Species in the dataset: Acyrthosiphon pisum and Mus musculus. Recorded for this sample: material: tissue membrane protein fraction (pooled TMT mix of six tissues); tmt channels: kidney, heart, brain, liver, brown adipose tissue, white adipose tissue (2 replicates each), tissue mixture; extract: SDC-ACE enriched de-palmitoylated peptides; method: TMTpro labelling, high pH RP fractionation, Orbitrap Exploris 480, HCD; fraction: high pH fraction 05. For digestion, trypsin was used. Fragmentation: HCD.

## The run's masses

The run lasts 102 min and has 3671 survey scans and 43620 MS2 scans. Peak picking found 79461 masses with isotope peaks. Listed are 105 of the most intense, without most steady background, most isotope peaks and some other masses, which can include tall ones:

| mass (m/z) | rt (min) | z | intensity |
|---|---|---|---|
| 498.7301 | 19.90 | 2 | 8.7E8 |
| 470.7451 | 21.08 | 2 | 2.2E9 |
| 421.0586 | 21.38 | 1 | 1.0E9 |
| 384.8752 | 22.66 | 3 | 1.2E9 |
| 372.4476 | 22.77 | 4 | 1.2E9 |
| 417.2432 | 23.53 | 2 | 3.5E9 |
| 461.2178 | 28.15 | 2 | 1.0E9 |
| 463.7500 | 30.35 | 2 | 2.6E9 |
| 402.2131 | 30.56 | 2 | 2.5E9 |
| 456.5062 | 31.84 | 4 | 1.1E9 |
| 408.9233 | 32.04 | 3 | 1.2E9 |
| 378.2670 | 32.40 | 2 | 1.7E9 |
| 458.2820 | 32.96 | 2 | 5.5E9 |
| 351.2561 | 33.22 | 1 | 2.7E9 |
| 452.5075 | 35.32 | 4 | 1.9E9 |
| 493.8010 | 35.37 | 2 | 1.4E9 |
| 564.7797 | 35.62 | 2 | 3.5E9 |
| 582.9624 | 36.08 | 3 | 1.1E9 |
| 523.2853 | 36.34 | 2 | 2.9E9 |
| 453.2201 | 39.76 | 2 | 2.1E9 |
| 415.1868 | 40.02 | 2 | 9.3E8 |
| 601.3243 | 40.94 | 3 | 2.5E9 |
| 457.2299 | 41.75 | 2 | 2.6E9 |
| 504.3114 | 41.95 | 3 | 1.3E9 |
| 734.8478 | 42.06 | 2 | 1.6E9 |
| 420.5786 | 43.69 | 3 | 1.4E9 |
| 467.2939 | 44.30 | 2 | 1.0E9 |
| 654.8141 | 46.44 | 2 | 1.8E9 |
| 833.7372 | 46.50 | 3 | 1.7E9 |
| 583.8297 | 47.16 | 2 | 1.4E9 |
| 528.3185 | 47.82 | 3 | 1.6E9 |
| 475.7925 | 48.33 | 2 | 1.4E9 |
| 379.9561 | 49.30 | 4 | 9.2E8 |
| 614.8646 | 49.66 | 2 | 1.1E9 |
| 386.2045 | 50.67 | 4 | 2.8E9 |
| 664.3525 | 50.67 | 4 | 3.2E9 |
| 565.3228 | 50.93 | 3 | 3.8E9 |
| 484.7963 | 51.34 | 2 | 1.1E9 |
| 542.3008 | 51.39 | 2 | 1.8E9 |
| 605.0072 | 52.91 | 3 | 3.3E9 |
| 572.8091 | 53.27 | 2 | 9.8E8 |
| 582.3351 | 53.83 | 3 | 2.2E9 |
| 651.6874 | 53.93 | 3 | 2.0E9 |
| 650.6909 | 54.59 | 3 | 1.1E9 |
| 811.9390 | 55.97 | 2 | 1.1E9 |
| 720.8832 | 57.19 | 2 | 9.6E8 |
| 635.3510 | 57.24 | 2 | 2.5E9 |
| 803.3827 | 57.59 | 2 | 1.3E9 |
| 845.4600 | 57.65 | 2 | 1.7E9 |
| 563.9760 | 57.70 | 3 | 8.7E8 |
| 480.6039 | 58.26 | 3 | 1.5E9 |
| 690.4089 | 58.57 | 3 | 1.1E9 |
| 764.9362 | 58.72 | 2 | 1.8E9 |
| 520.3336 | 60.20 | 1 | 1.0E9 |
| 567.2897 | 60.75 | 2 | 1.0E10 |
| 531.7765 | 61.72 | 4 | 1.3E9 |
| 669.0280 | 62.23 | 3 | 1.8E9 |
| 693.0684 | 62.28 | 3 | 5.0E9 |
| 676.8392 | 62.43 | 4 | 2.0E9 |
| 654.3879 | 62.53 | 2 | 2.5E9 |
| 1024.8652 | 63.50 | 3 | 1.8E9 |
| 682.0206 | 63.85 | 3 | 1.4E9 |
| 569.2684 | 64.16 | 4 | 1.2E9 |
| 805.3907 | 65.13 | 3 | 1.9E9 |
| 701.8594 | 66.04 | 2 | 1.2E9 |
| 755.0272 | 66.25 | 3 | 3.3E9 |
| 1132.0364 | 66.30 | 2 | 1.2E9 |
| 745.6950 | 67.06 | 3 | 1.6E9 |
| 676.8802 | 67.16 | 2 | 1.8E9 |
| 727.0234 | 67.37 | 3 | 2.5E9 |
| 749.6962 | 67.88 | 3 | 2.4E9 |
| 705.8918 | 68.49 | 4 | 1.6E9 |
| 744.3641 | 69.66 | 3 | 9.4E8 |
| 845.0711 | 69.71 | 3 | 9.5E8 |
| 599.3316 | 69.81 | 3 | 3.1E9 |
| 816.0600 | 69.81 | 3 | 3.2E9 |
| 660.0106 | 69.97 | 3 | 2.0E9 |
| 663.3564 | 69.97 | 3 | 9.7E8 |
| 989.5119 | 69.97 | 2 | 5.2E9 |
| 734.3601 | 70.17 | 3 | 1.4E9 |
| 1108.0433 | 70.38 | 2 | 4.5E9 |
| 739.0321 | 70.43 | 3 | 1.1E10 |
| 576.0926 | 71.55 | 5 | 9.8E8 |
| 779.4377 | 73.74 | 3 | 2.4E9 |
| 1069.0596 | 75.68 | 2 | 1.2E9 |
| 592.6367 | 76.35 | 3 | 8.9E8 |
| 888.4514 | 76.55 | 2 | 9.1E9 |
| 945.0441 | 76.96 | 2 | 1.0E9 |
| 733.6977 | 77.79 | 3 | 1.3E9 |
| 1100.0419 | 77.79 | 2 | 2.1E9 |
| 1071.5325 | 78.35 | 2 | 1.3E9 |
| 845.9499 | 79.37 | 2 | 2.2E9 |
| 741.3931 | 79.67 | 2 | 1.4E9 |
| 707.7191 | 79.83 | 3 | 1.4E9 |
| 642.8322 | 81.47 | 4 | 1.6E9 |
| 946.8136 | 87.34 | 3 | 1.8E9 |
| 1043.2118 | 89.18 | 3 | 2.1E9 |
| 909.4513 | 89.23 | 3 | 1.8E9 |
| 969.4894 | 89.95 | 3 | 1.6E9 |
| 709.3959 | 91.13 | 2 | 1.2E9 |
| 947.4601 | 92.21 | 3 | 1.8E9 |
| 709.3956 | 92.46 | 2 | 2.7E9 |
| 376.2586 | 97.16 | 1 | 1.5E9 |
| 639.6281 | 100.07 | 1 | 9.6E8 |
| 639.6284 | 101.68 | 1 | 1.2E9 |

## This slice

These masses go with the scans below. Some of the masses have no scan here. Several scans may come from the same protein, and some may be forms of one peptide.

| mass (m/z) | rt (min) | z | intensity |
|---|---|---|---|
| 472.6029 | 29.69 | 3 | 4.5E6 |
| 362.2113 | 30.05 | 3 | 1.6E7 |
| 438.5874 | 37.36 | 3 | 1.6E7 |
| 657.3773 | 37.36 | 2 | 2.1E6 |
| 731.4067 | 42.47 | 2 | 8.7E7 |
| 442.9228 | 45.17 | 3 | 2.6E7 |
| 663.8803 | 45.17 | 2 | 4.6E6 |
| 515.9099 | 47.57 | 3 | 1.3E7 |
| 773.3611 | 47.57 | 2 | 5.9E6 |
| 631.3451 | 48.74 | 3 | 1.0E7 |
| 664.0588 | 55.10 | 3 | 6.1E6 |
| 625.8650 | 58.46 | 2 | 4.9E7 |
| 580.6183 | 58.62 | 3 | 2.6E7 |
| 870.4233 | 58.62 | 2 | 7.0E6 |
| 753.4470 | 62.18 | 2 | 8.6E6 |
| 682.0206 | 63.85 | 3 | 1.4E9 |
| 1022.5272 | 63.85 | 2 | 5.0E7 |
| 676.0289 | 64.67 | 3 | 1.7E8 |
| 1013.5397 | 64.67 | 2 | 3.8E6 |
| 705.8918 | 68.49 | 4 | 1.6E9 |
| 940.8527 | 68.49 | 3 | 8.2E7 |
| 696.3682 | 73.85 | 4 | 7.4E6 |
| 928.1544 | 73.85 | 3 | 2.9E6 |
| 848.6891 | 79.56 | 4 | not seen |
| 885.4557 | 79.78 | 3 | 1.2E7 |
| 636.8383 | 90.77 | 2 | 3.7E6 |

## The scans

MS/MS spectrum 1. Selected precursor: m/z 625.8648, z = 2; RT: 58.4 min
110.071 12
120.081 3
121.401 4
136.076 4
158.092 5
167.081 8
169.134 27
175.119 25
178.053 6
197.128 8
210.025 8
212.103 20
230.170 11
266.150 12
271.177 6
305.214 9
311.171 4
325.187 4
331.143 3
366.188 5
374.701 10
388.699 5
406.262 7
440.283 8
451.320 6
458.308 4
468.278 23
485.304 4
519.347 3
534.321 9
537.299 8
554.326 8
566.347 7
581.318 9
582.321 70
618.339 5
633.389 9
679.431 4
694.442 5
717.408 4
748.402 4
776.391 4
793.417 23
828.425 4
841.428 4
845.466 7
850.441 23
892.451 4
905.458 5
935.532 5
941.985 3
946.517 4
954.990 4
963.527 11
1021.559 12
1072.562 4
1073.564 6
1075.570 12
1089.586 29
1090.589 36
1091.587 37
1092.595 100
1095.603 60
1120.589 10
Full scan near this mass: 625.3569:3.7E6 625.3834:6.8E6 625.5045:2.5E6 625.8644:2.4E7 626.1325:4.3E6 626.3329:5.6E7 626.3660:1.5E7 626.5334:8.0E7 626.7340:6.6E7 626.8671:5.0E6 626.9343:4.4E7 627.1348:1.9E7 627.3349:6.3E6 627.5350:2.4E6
Proposed peptides:
#1 (tmtpro)-TQVC(cam)GILR [99%]
Assigned peaks: 175.119 y1 | 850.441 b5 | 793.417 b4 | 963.527 b6 | 534.321 b2 | 305.214 intact tag | 633.389 b3 | 406.262 b1 | 845.466 y7 | 271.177 y2-NH3 | 935.532 a6 | 158.092 y1-NH3 | 618.339 y5 | 776.391 b4-NH3 | 458.308 y4 | 717.408 y6

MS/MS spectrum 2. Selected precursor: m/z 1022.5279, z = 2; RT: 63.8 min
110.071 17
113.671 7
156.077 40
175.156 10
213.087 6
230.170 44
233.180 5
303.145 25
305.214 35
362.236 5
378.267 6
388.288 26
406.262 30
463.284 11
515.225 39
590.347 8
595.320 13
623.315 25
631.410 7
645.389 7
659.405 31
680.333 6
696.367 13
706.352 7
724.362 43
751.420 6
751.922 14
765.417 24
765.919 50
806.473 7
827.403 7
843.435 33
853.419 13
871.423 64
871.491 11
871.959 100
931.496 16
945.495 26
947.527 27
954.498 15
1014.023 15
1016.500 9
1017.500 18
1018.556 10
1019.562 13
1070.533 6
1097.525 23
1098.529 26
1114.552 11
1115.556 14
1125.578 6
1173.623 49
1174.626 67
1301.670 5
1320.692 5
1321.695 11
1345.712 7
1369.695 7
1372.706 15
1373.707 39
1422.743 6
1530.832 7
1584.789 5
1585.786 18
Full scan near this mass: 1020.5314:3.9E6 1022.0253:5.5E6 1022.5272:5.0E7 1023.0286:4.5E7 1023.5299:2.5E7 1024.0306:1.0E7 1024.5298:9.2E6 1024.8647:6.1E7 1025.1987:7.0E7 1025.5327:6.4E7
Proposed peptides:
#1 (tmtpro)-TGC(cam)TFPEK(tmtpro)PDFH [99%]
Assigned peaks: 1174.626 y7 M+1 | 871.423 b5 | 1173.623 y7 | 724.362 b4 | 156.077 y1 | 515.225 y4 | 305.214 intact tag | 843.435 a5 | 659.405 int PEK(tmtpro) | 406.262 b1 | 947.527 y5 | 1098.529 b7 M+1 | 623.315 b3 | 303.145 y2 | 765.417 b8 2+ | 1097.525 b7 | 110.071 imm(H) | 595.320 a3 | 853.419 b5-H2O | 696.367 a4 | 463.284 b2 | 1018.556 int PEK(tmtpro)PDF | 645.389 int K(tmtpro)PD | 706.352 b4-H2O | 806.473 int FPEK(tmtpro) | 378.267 a1 | 1320.692 y8

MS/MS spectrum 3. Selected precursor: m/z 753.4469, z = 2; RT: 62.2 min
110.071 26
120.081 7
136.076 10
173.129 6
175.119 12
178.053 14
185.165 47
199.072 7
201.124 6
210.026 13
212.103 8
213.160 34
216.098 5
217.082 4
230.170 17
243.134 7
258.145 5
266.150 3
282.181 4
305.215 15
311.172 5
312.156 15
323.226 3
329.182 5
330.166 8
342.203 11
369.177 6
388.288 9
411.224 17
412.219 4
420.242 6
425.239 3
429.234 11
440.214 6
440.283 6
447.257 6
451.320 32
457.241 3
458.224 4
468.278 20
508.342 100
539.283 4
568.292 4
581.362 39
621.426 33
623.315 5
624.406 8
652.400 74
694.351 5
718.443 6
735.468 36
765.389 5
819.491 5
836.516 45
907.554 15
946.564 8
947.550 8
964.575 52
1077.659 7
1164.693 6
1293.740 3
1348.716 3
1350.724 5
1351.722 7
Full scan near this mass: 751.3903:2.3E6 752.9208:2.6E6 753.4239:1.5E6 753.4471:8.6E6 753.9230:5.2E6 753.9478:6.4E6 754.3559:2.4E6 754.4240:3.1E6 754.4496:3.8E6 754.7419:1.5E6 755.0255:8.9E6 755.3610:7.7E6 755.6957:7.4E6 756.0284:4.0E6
Proposed peptides:
#1 VIESLGATNLGK(tmtpro) [99%]
Assigned peaks: 508.342 y2 | 964.575 y7 | 185.165 a2 | 836.516 y5 | 735.468 y4 | 213.160 b2 | 621.426 y3 | 451.320 y1 | 411.224 b4-H2O | 312.156 int IES-H2O | 305.215 intact tag | 907.554 y6 | 429.234 b4 | 342.203 b3 | 947.550 y7-NH3 | 330.166 int IES | 946.564 y7-H2O | 243.134 int IE | 1077.659 y8 | 199.072 int ES-H2O | 718.443 y4-NH3 | 1164.693 y9 | 173.129 int SL-CO | 201.124 int SL | 819.491 y5-NH3 | 258.145 int SLG | 216.098 int TN | 311.172 int TNL-H2O | 329.182 int TNL | 217.082 int ES | 1293.740 y10

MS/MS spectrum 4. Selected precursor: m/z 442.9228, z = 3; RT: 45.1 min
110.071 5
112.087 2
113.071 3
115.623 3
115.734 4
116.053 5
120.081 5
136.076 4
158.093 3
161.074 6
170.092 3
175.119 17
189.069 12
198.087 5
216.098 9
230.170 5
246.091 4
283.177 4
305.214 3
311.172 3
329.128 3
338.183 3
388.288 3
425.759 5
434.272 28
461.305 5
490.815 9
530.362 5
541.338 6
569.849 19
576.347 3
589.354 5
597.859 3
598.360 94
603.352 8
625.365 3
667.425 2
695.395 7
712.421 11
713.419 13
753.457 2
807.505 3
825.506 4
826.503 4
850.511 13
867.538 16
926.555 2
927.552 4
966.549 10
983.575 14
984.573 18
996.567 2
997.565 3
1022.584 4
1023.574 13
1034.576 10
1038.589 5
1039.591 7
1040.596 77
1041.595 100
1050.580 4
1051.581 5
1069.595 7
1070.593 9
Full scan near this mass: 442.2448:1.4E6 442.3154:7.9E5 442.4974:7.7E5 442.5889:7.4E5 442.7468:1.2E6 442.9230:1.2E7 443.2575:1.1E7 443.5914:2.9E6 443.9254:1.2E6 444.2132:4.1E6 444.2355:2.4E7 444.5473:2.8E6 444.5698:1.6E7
Proposed peptides:
#1 MGGTLPK(tmtpro)YR [99%]
Assigned peaks: 598.360 y8 2+ | 434.272 y4 2+ | 569.849 y7 2+ | 175.119 y1 | 867.538 y4 | 850.511 y4-NH3 | 189.069 b2 | 216.098 int GGT | 490.815 y5 2+ | 161.074 a2 | 541.338 y6 2+ | 198.087 int GGT-H2O | 425.759 y4-NH3 2+ | 589.354 y8-H2O 2+ | 136.076 imm(Y) | 246.091 b3 | 305.214 intact tag | 338.183 y2 | 329.128 b4-H2O | 158.093 y1-NH3 | 112.087 imm(R-NH3) | 753.457 y3-NH3

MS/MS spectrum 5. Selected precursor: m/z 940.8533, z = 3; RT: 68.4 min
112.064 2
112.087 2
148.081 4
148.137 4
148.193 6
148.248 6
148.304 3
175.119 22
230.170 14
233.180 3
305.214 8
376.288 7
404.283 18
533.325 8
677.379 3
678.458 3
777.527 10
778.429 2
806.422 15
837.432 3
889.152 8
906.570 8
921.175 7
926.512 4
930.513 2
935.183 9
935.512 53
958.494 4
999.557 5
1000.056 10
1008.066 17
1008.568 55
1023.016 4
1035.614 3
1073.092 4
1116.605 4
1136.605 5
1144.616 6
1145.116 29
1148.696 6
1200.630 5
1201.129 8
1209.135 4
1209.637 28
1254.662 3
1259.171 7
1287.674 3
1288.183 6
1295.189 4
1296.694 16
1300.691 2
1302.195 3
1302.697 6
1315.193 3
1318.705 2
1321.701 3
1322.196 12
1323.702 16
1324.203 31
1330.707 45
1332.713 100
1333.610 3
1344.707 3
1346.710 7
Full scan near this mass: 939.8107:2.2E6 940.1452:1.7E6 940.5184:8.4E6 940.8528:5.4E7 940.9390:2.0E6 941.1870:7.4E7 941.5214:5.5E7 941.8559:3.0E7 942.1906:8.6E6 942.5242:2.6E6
Proposed peptides:
#1 (tmtpro)-VEGSEPSVTYYRLEEVAK(tmtpro)R [99%]
Assigned peaks: 175.119 y1 | 404.283 b1 | 1008.066 y14 2+ | 806.422 b5 | 1000.056 y14-NH3 2+ M+1 | 777.527 y4 | 935.183 parent-NH3 3+ | 1201.129 y18-NH3 2+ M+1 | 906.570 y5 | 305.214 intact tag | 533.325 b2 | 376.288 a1 | 1148.696 y7 | 1144.616 y17 2+ | 1200.630 y18-NH3 2+ | 999.557 y14-NH3 2+ | 1209.135 y18 2+ | 677.379 b4 | 1315.193 b18-NH3 2+ | 678.458 y3 | 1035.614 y6 | 778.429 a5 | 112.087 imm(R-NH3)

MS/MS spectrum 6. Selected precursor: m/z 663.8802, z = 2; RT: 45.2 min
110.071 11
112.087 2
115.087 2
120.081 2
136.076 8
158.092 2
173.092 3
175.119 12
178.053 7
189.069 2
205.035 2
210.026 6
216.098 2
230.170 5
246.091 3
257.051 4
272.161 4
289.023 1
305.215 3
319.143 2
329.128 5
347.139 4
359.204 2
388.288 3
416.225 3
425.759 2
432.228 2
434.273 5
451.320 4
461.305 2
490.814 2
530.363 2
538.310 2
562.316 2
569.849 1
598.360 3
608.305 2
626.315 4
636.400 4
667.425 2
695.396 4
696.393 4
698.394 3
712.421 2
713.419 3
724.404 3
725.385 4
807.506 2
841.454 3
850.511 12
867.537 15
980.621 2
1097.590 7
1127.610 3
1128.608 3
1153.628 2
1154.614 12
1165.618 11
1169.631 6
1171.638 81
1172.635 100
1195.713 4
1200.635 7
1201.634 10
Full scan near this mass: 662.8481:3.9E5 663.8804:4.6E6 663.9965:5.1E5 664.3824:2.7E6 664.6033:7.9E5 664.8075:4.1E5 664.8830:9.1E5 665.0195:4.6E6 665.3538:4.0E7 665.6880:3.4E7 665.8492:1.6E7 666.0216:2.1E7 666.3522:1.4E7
Same neutral mass as scan 4, at another charge and at about the same time. The peaks in common include scan 4's b2, b3, y1, y4, y4 2+, y5 2+, y7 2+ and y8 2+.
Proposed peptides:
#1 MGGTLPK(tmtpro)YR [99%]
Assigned peaks: 867.537 y4 | 850.511 y4-NH3 | 175.119 y1 | 136.076 imm(Y) | 329.128 b4-H2O | 434.273 y4 2+ | 347.139 b4 | 1195.713 y8 | 598.360 y8 2+ | 246.091 b3 | 305.215 intact tag | 189.069 b2 | 425.759 y4-NH3 2+ | 980.621 y5 | 158.092 y1-NH3 | 112.087 imm(R-NH3) | 490.814 y5 2+ | 319.143 a4 | 569.849 y7 2+

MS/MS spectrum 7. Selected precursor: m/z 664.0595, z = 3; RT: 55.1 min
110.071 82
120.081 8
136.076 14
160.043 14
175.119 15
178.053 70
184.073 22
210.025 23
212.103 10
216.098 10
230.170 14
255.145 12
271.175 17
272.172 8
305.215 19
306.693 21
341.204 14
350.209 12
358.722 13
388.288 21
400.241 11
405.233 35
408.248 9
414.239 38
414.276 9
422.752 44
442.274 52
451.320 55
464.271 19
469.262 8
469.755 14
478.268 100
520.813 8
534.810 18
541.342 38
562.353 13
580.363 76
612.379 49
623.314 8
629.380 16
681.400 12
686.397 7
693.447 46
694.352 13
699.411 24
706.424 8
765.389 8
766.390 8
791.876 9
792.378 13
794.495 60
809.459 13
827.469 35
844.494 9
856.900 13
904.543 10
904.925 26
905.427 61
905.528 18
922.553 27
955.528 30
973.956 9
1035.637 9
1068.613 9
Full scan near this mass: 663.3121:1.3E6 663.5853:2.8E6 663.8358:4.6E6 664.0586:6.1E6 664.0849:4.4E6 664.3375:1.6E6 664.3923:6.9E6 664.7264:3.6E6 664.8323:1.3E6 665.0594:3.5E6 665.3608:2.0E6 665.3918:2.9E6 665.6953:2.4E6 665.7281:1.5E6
Proposed peptides:
#1 (tmtpro)-HVASQQIQTLEK(tmtpro) [99%]
Assigned peaks: 478.268 b6 2+ | 110.071 imm(H) | 580.363 y2 | 794.495 y4 | 451.320 y1 | 442.274 b1 | 612.379 b3 | 693.447 y3 | 414.239 b5 2+ | 541.342 b2 | 405.233 b5-H2O 2+ | 827.469 b5 | 955.528 b6 | 922.553 y5 | 699.411 b4 | 306.693 b3 2+ | 305.215 intact tag | 905.528 y5-NH3 | 534.810 b7 2+ | 271.175 b2 2+ | 341.204 b4-H2O 2+ | 469.755 b6-NH3 2+ | 809.459 b5-H2O | 562.353 y2-H2O | 681.400 b4-H2O | 350.209 b4 2+ | 216.098 int SQ | 904.543 y5-H2O | 1068.613 b7 | 1035.637 y6 | 414.276 a1 | 469.262 b6-H2O 2+

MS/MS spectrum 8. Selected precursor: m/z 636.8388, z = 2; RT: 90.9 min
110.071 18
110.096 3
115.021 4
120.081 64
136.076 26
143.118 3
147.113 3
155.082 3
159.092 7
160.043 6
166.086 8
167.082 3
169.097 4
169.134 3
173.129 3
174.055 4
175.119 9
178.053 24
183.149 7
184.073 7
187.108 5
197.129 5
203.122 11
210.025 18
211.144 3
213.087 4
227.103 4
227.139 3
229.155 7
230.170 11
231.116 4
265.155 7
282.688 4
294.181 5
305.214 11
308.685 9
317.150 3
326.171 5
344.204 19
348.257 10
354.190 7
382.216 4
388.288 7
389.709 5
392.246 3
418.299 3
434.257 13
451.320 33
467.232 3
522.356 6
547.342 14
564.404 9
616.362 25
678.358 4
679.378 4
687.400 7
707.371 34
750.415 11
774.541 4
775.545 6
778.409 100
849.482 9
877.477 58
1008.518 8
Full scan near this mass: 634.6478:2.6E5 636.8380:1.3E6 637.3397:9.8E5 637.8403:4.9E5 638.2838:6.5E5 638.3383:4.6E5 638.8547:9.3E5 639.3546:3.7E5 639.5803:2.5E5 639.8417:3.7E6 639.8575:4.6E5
Proposed peptides:
#1 (tmtpro)-ELC(cam)AVMVF [99%]
Assigned peaks: 778.409 b4 | 120.081 imm(F) | 877.477 b5 | 707.371 b3 | 547.342 b2 | 434.257 b1 | 750.415 a4 | 203.122 int VM-CO | 305.214 intact tag | 849.482 a5 | 166.086 y1 | 1008.518 b6 | 265.155 y2 | 231.116 int VM | 679.378 a3

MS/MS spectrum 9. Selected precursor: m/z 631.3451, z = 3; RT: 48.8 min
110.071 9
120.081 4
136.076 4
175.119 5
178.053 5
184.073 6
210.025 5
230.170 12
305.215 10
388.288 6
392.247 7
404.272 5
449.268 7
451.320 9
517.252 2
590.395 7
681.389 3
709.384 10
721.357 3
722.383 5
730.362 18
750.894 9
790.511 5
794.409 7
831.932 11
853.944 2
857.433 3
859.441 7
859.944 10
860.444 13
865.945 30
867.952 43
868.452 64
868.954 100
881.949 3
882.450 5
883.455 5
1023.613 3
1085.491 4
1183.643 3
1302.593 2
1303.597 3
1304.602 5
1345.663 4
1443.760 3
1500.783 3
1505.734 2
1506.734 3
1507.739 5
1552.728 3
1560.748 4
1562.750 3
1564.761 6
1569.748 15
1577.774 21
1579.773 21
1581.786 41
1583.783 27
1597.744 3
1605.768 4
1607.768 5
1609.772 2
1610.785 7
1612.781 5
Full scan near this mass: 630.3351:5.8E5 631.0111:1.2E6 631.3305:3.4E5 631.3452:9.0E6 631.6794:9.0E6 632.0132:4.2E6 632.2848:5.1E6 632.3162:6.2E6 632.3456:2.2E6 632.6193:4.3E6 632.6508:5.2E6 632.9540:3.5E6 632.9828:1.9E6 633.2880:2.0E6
Proposed peptides:
#1 (tmtpro)-SGPYC(cam)SESIRK(tmtpro) [90%]
Assigned peaks: 305.215 intact tag | 709.384 b4 | 750.894 y10 2+ | 451.320 y1 | 392.247 b1 | 449.268 b2 | 590.395 y2-NH3 | 404.272 y4 2+ | 722.383 y9 2+ | 790.511 y4-NH3 | 1085.491 b7 | 136.076 imm(Y) | 1500.783 y10 | 1183.643 y7 | 721.357 b10 2+ | 681.389 a4 | 1023.613 y6 | 1443.760 y9

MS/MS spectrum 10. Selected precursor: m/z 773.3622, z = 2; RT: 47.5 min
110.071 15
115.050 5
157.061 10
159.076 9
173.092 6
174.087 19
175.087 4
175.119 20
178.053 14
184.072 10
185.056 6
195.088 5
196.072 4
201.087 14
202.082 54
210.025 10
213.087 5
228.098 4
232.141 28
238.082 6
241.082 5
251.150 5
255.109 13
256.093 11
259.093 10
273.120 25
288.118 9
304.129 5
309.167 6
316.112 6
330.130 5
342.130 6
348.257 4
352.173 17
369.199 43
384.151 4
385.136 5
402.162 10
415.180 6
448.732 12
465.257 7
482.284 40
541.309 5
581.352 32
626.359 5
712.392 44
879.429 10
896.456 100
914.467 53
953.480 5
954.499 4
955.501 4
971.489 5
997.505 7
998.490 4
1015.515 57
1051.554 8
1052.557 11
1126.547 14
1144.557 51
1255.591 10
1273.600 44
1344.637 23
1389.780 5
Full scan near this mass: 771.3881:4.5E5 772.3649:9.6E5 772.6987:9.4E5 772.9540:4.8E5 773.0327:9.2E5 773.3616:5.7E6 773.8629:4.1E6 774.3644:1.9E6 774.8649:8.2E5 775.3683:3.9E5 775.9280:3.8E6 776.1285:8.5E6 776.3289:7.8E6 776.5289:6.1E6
Proposed peptides:
#1 NSAEETW(ox)MVIHGR [95%]
Assigned peaks: 1015.515 y8 | 202.082 b2 | 914.467 y7 | 1144.557 y9 | 1273.600 y10 | 712.392 y6 | 369.199 y3 | 482.284 y4 | 581.352 y5 | 232.141 y2 | 273.120 b3 | 1344.637 y11 | 175.119 y1 | 174.087 a2 | 352.173 y3-NH3 | 110.071 imm(H) | 1126.547 y9-H2O | 201.087 int AE | 255.109 b3-H2O | 256.093 b3-NH3 | 1255.591 y10-H2O | 402.162 b4 | 184.072 b2-H2O | 259.093 int EE | 159.076 int SA | 288.118 int SAE | 997.505 y8-H2O | 465.257 y4-NH3 | 173.092 int AE-CO | 185.056 b2-NH3 | 330.130 int AEE | 251.150 int IH | 304.129 int TW(ox) | 241.082 int EE-H2O | 385.136 b4-NH3 | 195.088 int HG | 998.490 y8-NH3 | 384.151 b4-H2O

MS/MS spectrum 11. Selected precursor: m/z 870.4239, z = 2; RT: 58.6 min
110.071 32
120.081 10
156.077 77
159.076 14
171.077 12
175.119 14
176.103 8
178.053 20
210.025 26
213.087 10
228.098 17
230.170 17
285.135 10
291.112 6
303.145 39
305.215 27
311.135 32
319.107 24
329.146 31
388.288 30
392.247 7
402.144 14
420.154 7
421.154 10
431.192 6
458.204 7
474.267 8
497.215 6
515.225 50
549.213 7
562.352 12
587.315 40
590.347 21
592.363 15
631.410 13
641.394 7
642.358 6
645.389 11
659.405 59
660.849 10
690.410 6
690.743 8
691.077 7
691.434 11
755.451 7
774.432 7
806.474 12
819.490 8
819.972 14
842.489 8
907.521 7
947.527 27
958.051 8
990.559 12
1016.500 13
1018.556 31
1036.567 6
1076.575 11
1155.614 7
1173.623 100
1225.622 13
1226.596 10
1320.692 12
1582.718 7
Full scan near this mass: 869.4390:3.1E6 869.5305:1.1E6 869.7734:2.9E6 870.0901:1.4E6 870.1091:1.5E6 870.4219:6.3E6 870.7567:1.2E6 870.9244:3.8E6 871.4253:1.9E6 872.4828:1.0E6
Relative to scan 2, this peptide measures about 304.21 Da lighter. Shared peaks include scan 2's y1, y2, y4, y5, y7 and y8. Moved by the same mass: that scan's b2 to 159.076, b3 to 319.107, b4 to 420.154.
Proposed peptides:
#1 TGC(cam)TFPEK(tmtpro)PDFH [99%]
Assigned peaks: 1173.623 y7 | 156.077 y1 | 659.405 int PEK(tmtpro) | 515.225 y4 | 587.315 y7 2+ | 303.145 y2 | 110.071 imm(H) | 1018.556 int PEK(tmtpro)PDF | 947.527 y5 | 305.215 intact tag | 319.107 b3 | 159.076 b2 | 402.144 b4-H2O | 1225.622 b8 | 562.352 int EK(tmtpro) | 1320.692 y8 | 806.474 int FPEK(tmtpro) | 1076.575 y6 | 645.389 int K(tmtpro)PD | 660.849 y8 2+ | 213.087 int PD | 120.081 imm(F) | 285.135 y2-H2O | 420.154 b4 | 641.394 int PEK(tmtpro)-H2O | 1155.614 y7-H2O | 549.213 b5-H2O | 774.432 int EK(tmtpro)PD | 497.215 y4-H2O | 291.112 a3

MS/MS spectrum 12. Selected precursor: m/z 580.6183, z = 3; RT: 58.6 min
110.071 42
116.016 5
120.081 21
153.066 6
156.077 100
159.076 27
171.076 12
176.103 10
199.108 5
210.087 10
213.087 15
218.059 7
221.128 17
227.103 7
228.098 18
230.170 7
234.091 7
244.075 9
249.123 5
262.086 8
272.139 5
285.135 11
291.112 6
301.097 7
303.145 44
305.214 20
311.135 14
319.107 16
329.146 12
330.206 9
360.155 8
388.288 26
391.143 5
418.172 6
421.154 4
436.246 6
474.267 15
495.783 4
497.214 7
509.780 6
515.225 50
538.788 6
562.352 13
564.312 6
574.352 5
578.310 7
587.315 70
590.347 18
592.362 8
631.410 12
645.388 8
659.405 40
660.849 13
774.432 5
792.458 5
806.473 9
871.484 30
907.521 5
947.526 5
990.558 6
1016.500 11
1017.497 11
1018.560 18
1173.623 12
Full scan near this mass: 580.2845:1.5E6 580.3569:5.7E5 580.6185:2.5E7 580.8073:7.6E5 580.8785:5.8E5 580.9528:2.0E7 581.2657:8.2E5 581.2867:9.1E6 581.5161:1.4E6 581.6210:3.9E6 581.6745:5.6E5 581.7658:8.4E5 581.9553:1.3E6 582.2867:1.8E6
The same neutral mass as scan 11, at another charge and at about the same time. Shared peaks include that scan's b3, y1, y2, y4, y5, y7, y7 2+ and y8 2+.
Proposed peptides:
#1 TGC(cam)TFPEK(tmtpro)PDFH [99%]
Assigned peaks: 156.077 y1 | 587.315 y7 2+ | 515.225 y4 | 303.145 y2 | 110.071 imm(H) | 659.405 int PEK(tmtpro) | 871.484 int PEK(tmtpro)PD | 159.076 b2 | 120.081 imm(F) | 305.214 intact tag | 221.128 int TF-CO | 319.107 b3 | 474.267 y5 2+ | 213.087 int PD | 562.352 int EK(tmtpro) | 660.849 y8 2+ | 1173.623 y7 | 285.135 y2-H2O | 806.473 int FPEK(tmtpro) | 244.075 int C(cam)T-H2O | 645.388 int K(tmtpro)PD | 262.086 int C(cam)T | 360.155 int PDF | 578.310 y7-H2O 2+ | 234.091 int C(cam)T-CO | 301.097 b3-H2O | 227.103 int PE | 497.214 y4-H2O | 218.059 int GC(cam) | 291.112 a3 | 538.788 y6 2+ | 418.172 y3 | 199.108 int PE-CO | 249.123 int TF | 774.432 int EK(tmtpro)PD | 792.458 int K(tmtpro)PDF | 947.526 y5

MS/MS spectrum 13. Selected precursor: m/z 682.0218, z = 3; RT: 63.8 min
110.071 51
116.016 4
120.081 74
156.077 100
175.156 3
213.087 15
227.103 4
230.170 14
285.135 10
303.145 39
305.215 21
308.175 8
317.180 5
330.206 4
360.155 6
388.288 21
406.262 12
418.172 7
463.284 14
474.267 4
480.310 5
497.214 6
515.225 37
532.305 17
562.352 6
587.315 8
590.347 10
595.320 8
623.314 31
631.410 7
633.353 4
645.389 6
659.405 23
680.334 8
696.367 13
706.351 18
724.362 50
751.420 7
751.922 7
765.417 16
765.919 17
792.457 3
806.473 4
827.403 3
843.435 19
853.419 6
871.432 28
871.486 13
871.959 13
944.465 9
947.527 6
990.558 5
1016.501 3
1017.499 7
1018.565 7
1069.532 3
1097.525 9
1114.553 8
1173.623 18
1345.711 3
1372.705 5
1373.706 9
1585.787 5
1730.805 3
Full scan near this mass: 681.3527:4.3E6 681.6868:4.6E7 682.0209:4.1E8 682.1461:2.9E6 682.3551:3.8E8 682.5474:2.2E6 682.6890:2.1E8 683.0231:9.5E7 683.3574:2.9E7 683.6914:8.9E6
The same neutral mass as scan 2, at another charge and at about the same time. The peaks in common include that scan's b5, b7, b8 2+, y1, y2, y4, y5 and y7.
Proposed peptides:
#1 (tmtpro)-TGC(cam)TFPEK(tmtpro)PDFH [99%]
Assigned peaks: 156.077 y1 | 120.081 imm(F) | 110.071 imm(H) | 724.362 b4 | 303.145 y2 | 515.225 y4 | 623.314 b3 | 871.432 b5 | 659.405 int PEK(tmtpro) | 305.215 intact tag | 843.435 a5 | 1173.623 y7 | 706.351 b4-H2O | 765.919 b8 2+ M+1 | 765.417 b8 2+ | 213.087 int PD | 463.284 b2 | 871.486 int PEK(tmtpro)PD | 696.367 a4 | 406.262 b1 | 285.135 y2-H2O | 1097.525 b7 | 587.315 y7 2+ | 595.320 a3 | 418.172 y3 | 645.389 int K(tmtpro)PD | 853.419 b5-H2O | 497.214 y4-H2O | 947.527 y5 | 562.352 int EK(tmtpro) | 360.155 int PDF | 227.103 int PE | 474.267 y5 2+ | 806.473 int FPEK(tmtpro) | 792.457 int K(tmtpro)PDF | 1069.532 a7

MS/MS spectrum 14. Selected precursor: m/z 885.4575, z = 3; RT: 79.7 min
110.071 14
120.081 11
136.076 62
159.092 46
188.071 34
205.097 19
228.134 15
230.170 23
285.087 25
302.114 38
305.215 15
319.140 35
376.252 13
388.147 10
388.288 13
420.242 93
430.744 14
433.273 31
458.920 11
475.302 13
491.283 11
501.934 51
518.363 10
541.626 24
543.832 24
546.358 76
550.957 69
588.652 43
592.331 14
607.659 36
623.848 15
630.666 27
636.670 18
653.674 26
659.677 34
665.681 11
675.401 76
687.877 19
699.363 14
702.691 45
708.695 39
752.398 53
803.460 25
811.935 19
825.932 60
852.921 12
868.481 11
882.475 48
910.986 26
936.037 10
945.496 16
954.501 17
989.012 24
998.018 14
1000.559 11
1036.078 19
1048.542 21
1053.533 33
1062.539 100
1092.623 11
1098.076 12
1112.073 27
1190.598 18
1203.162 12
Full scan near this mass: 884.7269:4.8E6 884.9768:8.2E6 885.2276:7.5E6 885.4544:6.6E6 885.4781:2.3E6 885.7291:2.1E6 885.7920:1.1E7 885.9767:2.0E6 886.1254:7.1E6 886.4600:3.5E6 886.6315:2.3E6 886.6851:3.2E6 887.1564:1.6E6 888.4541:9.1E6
Proposed peptides:
#1 (tmtpro)-DPK(tmtpro)HC(cam)QEFLGSSEVINW [99%]
Assigned peaks: 1062.539 b13 2+ | 420.242 b1 | 825.932 b8 2+ | 752.398 b7 2+ | 882.475 b9 2+ | 159.092 imm(W) | 302.114 y2-NH3 | 319.140 y2 | 1053.533 b13-H2O 2+ | 1112.073 b14 2+ | 910.986 b10 2+ | 989.012 b12-H2O 2+ | 543.832 b4 2+ | 205.097 y1 | 687.877 b6 2+ | 954.501 b11 2+ | 945.496 b11-H2O 2+ | 305.215 intact tag | 623.848 b5 2+ | 228.134 int IN | 998.018 b12 2+ | 110.071 imm(H) | 475.302 b3 2+ | 120.081 imm(F)

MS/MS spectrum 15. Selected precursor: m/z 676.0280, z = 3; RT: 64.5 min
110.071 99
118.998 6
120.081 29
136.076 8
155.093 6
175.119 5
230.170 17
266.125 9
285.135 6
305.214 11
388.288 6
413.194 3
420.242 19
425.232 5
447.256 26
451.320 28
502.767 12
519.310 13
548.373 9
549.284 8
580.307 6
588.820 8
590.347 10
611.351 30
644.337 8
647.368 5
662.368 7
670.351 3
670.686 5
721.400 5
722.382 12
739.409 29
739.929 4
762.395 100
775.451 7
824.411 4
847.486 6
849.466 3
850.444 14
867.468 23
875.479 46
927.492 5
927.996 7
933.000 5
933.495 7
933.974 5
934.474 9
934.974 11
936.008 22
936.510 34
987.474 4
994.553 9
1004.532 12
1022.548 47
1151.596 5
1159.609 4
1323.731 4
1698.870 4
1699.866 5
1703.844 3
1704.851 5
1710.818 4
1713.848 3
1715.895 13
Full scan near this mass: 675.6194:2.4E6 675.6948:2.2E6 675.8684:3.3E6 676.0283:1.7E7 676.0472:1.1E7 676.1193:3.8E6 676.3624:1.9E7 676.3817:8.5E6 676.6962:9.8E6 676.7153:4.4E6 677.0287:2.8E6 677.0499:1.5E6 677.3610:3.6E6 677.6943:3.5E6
Proposed peptides:
#1 (tmtpro)-DVAGDIFHQQC(cam)K(tmtpro) [99%]
Assigned peaks: 762.395 b5 | 110.071 imm(H) | 1022.548 b7 | 875.479 b6 | 611.351 y2 | 120.081 imm(F) | 739.409 y3 | 451.320 y1 | 867.468 y4 | 420.242 b1 | 850.444 y4-NH3 | 519.310 b2 | 502.767 y5 2+ | 1004.532 y5 | 722.382 y3-NH3 | 305.214 intact tag | 590.347 b3 | 994.553 a7 | 266.125 int HQ | 644.337 b9 2+ | 285.135 int FH | 580.307 b8 2+ | 847.486 a6 | 647.368 b4 | 1151.596 y6 | 670.686 parent-NH3 3+ M+1 | 721.400 y3-H2O | 1159.609 b8 | 413.194 int FHQ | 670.351 parent-NH3 3+

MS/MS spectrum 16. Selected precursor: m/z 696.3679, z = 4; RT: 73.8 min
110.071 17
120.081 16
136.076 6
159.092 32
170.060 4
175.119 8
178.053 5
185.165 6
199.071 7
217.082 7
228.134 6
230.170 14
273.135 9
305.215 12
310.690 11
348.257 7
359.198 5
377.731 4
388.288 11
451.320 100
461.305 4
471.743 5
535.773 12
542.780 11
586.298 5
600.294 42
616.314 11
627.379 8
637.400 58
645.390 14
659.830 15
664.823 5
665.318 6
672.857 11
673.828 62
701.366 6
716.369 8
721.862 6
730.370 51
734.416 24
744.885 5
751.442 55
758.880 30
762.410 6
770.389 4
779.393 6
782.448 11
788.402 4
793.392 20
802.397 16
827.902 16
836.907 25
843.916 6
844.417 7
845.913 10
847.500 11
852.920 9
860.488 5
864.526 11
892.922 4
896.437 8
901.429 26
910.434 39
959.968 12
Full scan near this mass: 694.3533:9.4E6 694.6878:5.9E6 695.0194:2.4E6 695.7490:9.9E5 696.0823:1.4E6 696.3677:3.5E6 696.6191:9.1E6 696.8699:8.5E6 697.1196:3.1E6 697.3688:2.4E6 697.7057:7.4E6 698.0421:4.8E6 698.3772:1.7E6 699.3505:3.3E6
Proposed peptides:
#1 DPK(tmtpro)HC(cam)QEFLGSSEVINWK(tmtpro) [99%]
Assigned peaks: 451.320 y1 | 673.828 b8 2+ | 637.400 y2 | 751.442 y3 | 730.370 b9 2+ | 600.294 b7 2+ | 910.434 b13 2+ | 159.092 imm(W) | 758.880 b10 2+ | 901.429 b13-H2O 2+ | 836.907 b12-H2O 2+ | 734.416 y3-NH3 | 793.392 b11-H2O 2+ | 110.071 imm(H) | 802.397 b11 2+ | 120.081 imm(F) | 645.390 b3 | 305.215 intact tag | 959.968 b14 2+ | 535.773 b6 2+ | 864.526 y4 | 782.448 b4 | 847.500 y4-NH3 | 310.690 y2-NH3 2+ | 845.913 b12 2+ | 627.379 b3-H2O | 199.071 int SE-H2O | 217.082 int SE | 665.318 b8-NH3 2+ | 228.134 int IN | 721.862 b9-NH3 2+ | 471.743 b5 2+ | 664.823 b8-H2O 2+

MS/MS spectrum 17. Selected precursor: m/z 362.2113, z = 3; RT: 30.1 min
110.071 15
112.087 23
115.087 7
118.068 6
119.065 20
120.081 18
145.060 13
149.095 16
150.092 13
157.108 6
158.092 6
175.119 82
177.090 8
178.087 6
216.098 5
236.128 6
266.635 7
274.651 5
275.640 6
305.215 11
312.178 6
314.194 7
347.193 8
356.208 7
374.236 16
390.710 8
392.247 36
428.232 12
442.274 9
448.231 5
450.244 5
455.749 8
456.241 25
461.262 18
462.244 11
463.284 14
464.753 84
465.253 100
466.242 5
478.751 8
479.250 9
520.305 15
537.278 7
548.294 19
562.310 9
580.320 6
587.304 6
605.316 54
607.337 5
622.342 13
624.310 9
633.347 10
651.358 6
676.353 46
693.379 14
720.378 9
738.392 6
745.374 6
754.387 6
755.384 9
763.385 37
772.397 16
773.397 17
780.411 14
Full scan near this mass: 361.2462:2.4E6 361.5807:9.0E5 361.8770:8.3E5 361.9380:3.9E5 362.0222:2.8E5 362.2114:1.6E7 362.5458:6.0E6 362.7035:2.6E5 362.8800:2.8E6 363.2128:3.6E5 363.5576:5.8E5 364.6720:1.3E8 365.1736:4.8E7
Proposed peptides:
#1 (tmtpro)-SAGSFRR [99%]
Assigned peaks: 175.119 y1 | 605.316 y5-NH3 | 676.353 y6-NH3 | 392.247 b1 | 112.087 imm(R-NH3) | 548.294 y4-NH3 | 461.262 y3-NH3 | 120.081 imm(F) | 520.305 b3 | 693.379 y6 | 463.284 b2 | 622.342 y5 | 305.215 intact tag | 347.193 y6 2+ | 314.194 y2-NH3 | 356.208 parent-H2O 3+ | 158.092 y1-NH3 | 157.108 y1-H2O | 607.337 b4 | 216.098 int AGS | 274.651 y4-NH3 2+ | 448.231 int GSFR

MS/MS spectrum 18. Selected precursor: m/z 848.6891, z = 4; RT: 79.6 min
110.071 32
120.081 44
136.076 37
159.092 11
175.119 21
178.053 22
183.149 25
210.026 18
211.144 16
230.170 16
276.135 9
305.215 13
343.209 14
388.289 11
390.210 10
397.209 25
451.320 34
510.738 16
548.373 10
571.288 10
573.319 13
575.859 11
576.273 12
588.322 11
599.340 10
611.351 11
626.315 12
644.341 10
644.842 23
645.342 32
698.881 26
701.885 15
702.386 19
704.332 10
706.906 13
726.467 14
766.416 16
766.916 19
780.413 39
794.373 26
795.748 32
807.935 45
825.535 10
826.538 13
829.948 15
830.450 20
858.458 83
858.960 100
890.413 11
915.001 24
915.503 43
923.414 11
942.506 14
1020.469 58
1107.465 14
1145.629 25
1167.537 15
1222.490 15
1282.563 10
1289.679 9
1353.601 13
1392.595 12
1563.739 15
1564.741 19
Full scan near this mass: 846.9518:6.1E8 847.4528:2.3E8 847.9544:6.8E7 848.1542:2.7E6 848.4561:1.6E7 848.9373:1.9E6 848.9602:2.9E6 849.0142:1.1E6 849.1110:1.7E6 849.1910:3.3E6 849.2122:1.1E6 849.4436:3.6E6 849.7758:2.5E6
Proposed peptides:
#1 (tmtpro)-YREPPPTPPGYVGIPIADFPEGPC(cam)HPAR [99%]
Assigned peaks: 858.960 b13 2+ M+1 | 858.458 b13 2+ | 1020.469 y9 | 120.081 imm(F) | 915.503 b14 2+ M+1 | 780.413 b11 2+ | 136.076 imm(Y) | 110.071 imm(H) | 698.881 b10 2+ | 794.373 y7 | 1145.629 b7 | 397.209 int PIAD | 915.001 b14 2+ | 175.119 y1 | 830.450 b12 2+ M+1 | 1564.741 y14 M+1 | 510.738 y9 2+ | 829.948 b12 2+ | 1167.537 y10 | 1563.739 y14 | 343.209 y3 | 573.319 b7 2+ | 1353.601 y12 | 305.215 intact tag | 923.414 y8 | 1282.563 y11 | 571.288 int PPGYVG

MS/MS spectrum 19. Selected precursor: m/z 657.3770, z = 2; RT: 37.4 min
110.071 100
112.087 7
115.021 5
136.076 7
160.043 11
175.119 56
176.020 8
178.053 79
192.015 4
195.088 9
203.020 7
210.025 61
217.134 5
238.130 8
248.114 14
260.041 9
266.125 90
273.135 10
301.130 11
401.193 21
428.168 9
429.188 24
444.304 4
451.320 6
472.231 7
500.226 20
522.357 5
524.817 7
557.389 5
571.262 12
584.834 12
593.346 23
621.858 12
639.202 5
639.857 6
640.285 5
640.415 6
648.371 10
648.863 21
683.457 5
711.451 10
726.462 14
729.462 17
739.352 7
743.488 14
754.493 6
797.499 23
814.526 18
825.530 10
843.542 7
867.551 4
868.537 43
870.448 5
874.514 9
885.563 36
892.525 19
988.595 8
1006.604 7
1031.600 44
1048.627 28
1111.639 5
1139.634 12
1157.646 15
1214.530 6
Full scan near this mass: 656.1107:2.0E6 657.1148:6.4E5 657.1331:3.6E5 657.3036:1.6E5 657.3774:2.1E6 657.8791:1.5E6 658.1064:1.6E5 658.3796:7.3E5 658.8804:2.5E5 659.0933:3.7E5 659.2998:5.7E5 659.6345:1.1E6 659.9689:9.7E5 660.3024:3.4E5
Proposed peptides:
#1 AGHYAASVIIRR [99%]
Assigned peaks: 110.071 imm(H) | 266.125 b3 | 175.119 y1 | 1031.600 y9-NH3 | 868.537 y8-NH3 | 885.563 y8 | 1048.627 y9 | 429.188 b4 | 593.346 y10 2+ | 797.499 y7-NH3 | 648.863 parent-NH3 2+ | 401.193 a4 | 500.226 b5 | 814.526 y7 | 743.488 y6 | 248.114 b3-H2O | 726.462 y6-NH3 | 584.834 y10-NH3 2+ | 571.262 b6 | 621.858 y11 2+ | 1139.634 b11 | 301.130 int HY | 273.135 int HY-CO | 648.371 parent-H2O 2+ | 195.088 int GH | 238.130 a3 | 136.076 imm(Y) | 472.231 a5 | 112.087 imm(R-NH3) | 524.817 y9 2+ | 739.352 b8-H2O | 640.285 b7-H2O | 870.448 b9 | 557.389 y4 | 1111.639 a11 | 867.551 y8-H2O | 444.304 y3

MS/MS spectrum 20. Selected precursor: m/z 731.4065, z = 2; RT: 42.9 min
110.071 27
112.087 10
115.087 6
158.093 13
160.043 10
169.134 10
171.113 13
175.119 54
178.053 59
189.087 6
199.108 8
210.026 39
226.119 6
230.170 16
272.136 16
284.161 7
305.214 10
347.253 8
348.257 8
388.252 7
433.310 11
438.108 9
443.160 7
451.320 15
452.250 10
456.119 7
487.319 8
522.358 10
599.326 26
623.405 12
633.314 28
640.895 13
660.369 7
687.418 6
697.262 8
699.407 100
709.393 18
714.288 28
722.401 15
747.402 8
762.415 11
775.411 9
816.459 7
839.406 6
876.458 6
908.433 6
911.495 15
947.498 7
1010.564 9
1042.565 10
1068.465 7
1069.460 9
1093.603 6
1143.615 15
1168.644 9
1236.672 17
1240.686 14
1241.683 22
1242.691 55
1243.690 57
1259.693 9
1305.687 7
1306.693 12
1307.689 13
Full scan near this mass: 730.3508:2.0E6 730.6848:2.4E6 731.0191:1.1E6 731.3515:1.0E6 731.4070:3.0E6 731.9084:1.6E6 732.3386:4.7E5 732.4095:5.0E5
Proposed peptides:
#1 (tmtpro)-M(ox)VC(cam)QTAK(tmtpro) [80%]
Assigned peaks: 699.407 parent-CH4SO 2+ | 722.401 parent-H2O 2+ | 451.320 y1 | 911.495 y5 | 623.405 y3 | 433.310 y1-H2O | 452.250 b1 | 305.214 intact tag | 522.358 y2 | 775.411 b4-CH4SO | 1010.564 y6 | 487.319 b2-CH4SO | 947.498 b6-CH4SO | 876.458 b5-CH4SO | 839.406 b4

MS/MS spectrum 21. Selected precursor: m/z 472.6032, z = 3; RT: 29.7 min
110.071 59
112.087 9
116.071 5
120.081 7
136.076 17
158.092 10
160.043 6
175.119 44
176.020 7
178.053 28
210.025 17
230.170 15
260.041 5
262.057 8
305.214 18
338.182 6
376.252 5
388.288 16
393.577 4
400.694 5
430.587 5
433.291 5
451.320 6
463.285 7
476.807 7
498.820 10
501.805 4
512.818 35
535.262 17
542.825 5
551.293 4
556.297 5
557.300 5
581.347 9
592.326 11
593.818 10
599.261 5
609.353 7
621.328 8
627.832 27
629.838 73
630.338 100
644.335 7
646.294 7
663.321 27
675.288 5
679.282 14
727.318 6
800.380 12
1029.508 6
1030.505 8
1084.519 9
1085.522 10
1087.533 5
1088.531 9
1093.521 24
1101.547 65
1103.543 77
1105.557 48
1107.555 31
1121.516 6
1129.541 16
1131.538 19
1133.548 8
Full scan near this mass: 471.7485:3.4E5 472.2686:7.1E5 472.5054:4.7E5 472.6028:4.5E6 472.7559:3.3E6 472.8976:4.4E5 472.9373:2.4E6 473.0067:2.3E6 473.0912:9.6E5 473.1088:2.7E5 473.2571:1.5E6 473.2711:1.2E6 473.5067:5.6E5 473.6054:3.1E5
Proposed peptides:
#1 (tmtpro)-K(tmtpro)GASC(cam)ER [90%]
Assigned peaks: 175.119 y1 | 305.214 intact tag | 679.282 y6 | 158.092 y1-NH3 | 112.087 imm(R-NH3) | 476.807 b4 2+ | 433.291 b3 2+

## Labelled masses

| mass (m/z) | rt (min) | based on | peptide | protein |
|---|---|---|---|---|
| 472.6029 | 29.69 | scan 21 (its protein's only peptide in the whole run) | (tmtpro)-K(tmtpro)GASC(cam)ER | Cutc (rests on one peptide) |
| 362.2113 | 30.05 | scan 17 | (tmtpro)-SAGSFRR | Rapgef2 |
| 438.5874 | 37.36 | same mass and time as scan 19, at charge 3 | AGHYAASVIIRR | Adk |
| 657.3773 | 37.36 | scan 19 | AGHYAASVIIRR | Adk |
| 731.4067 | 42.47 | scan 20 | (tmtpro)-M(ox)VC(cam)QTAK(tmtpro) (uncertain) | Keg1, if the peptide is right |
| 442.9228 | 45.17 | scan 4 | MGGTLPK(tmtpro)YR | Keg1 |
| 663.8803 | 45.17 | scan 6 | MGGTLPK(tmtpro)YR | Keg1 |
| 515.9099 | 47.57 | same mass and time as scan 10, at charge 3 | NSAEETW(ox)MVIHGR | Cyb5b |
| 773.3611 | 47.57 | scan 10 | NSAEETW(ox)MVIHGR | Cyb5b |
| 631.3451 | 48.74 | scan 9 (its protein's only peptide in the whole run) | (tmtpro)-SGPYC(cam)SESIRK(tmtpro) | Prcp (rests on one peptide) |
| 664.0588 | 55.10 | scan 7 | (tmtpro)-HVASQQIQTLEK(tmtpro) | Keg1 |
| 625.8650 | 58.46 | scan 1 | (tmtpro)-TQVC(cam)GILR | G6pdx (or a close relative) |
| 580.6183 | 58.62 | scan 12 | TGC(cam)TFPEK(tmtpro)PDFH | Adk |
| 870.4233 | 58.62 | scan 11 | TGC(cam)TFPEK(tmtpro)PDFH | Adk |
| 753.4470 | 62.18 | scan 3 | VIESLGATNLGK(tmtpro) | Keg1 |
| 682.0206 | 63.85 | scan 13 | (tmtpro)-TGC(cam)TFPEK(tmtpro)PDFH | Adk |
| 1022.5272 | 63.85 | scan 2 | (tmtpro)-TGC(cam)TFPEK(tmtpro)PDFH | Adk |
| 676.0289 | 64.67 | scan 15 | (tmtpro)-DVAGDIFHQQC(cam)K(tmtpro) | G6pdx |
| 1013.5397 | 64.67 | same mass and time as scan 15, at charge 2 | (tmtpro)-DVAGDIFHQQC(cam)K(tmtpro) | G6pdx |
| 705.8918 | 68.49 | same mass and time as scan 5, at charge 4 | (tmtpro)-VEGSEPSVTYYRLEEVAK(tmtpro)R | Cyb5b |
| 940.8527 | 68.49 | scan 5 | (tmtpro)-VEGSEPSVTYYRLEEVAK(tmtpro)R | Cyb5b |
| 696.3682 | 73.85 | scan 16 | DPK(tmtpro)HC(cam)QEFLGSSEVINWK(tmtpro) | Keg1 |
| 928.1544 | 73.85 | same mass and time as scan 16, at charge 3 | DPK(tmtpro)HC(cam)QEFLGSSEVINWK(tmtpro) | Keg1 |
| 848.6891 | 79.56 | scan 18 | (tmtpro)-YREPPPTPPGYVGIPIADFPEGPC(cam)HPAR | Rapgef2 |
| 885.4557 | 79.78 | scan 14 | (tmtpro)-DPK(tmtpro)HC(cam)QEFLGSSEVINW | Keg1 |
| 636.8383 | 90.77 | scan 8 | (tmtpro)-ELC(cam)AVMVF | Rapgef2 |

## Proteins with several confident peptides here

- Scans 1 and 15: 2 peptides of Glucose-6-phosphate 1-dehydrogenase X (G6pdx, Q00612). These scans cover residues 10-17 and 375-386 of its 515 residues. 1 of the peptides could also come from a close relative.
- Scans 2, 11, 12, 13 and 19: 2 peptides of Adenosine kinase (Adk, P55264). These scans cover residues 338-361 of its 361 residues.
- Scans 3, 4, 6, 7, 14 and 16: 5 peptides of Glycine N-acyltransferase-like protein Keg1 (Keg1, Q9DCY0). These scans cover residues 81-98, 113-124, 229-237 and 244-255 of its 295 residues. Scan 20 may belong here too.
- Scans 5 and 10: 2 peptides of Cytochrome b5 type B (Cyb5b, Q9CQX2). These scans cover residues 13-44 of its 146 residues.
- Scans 8, 17 and 18: 3 peptides of Rap guanine nucleotide exchange factor 2 (Rapgef2, A0A0A6YWG7). These scans cover residues 86-92, 294-301 and 1543-1570 of its 1644 residues.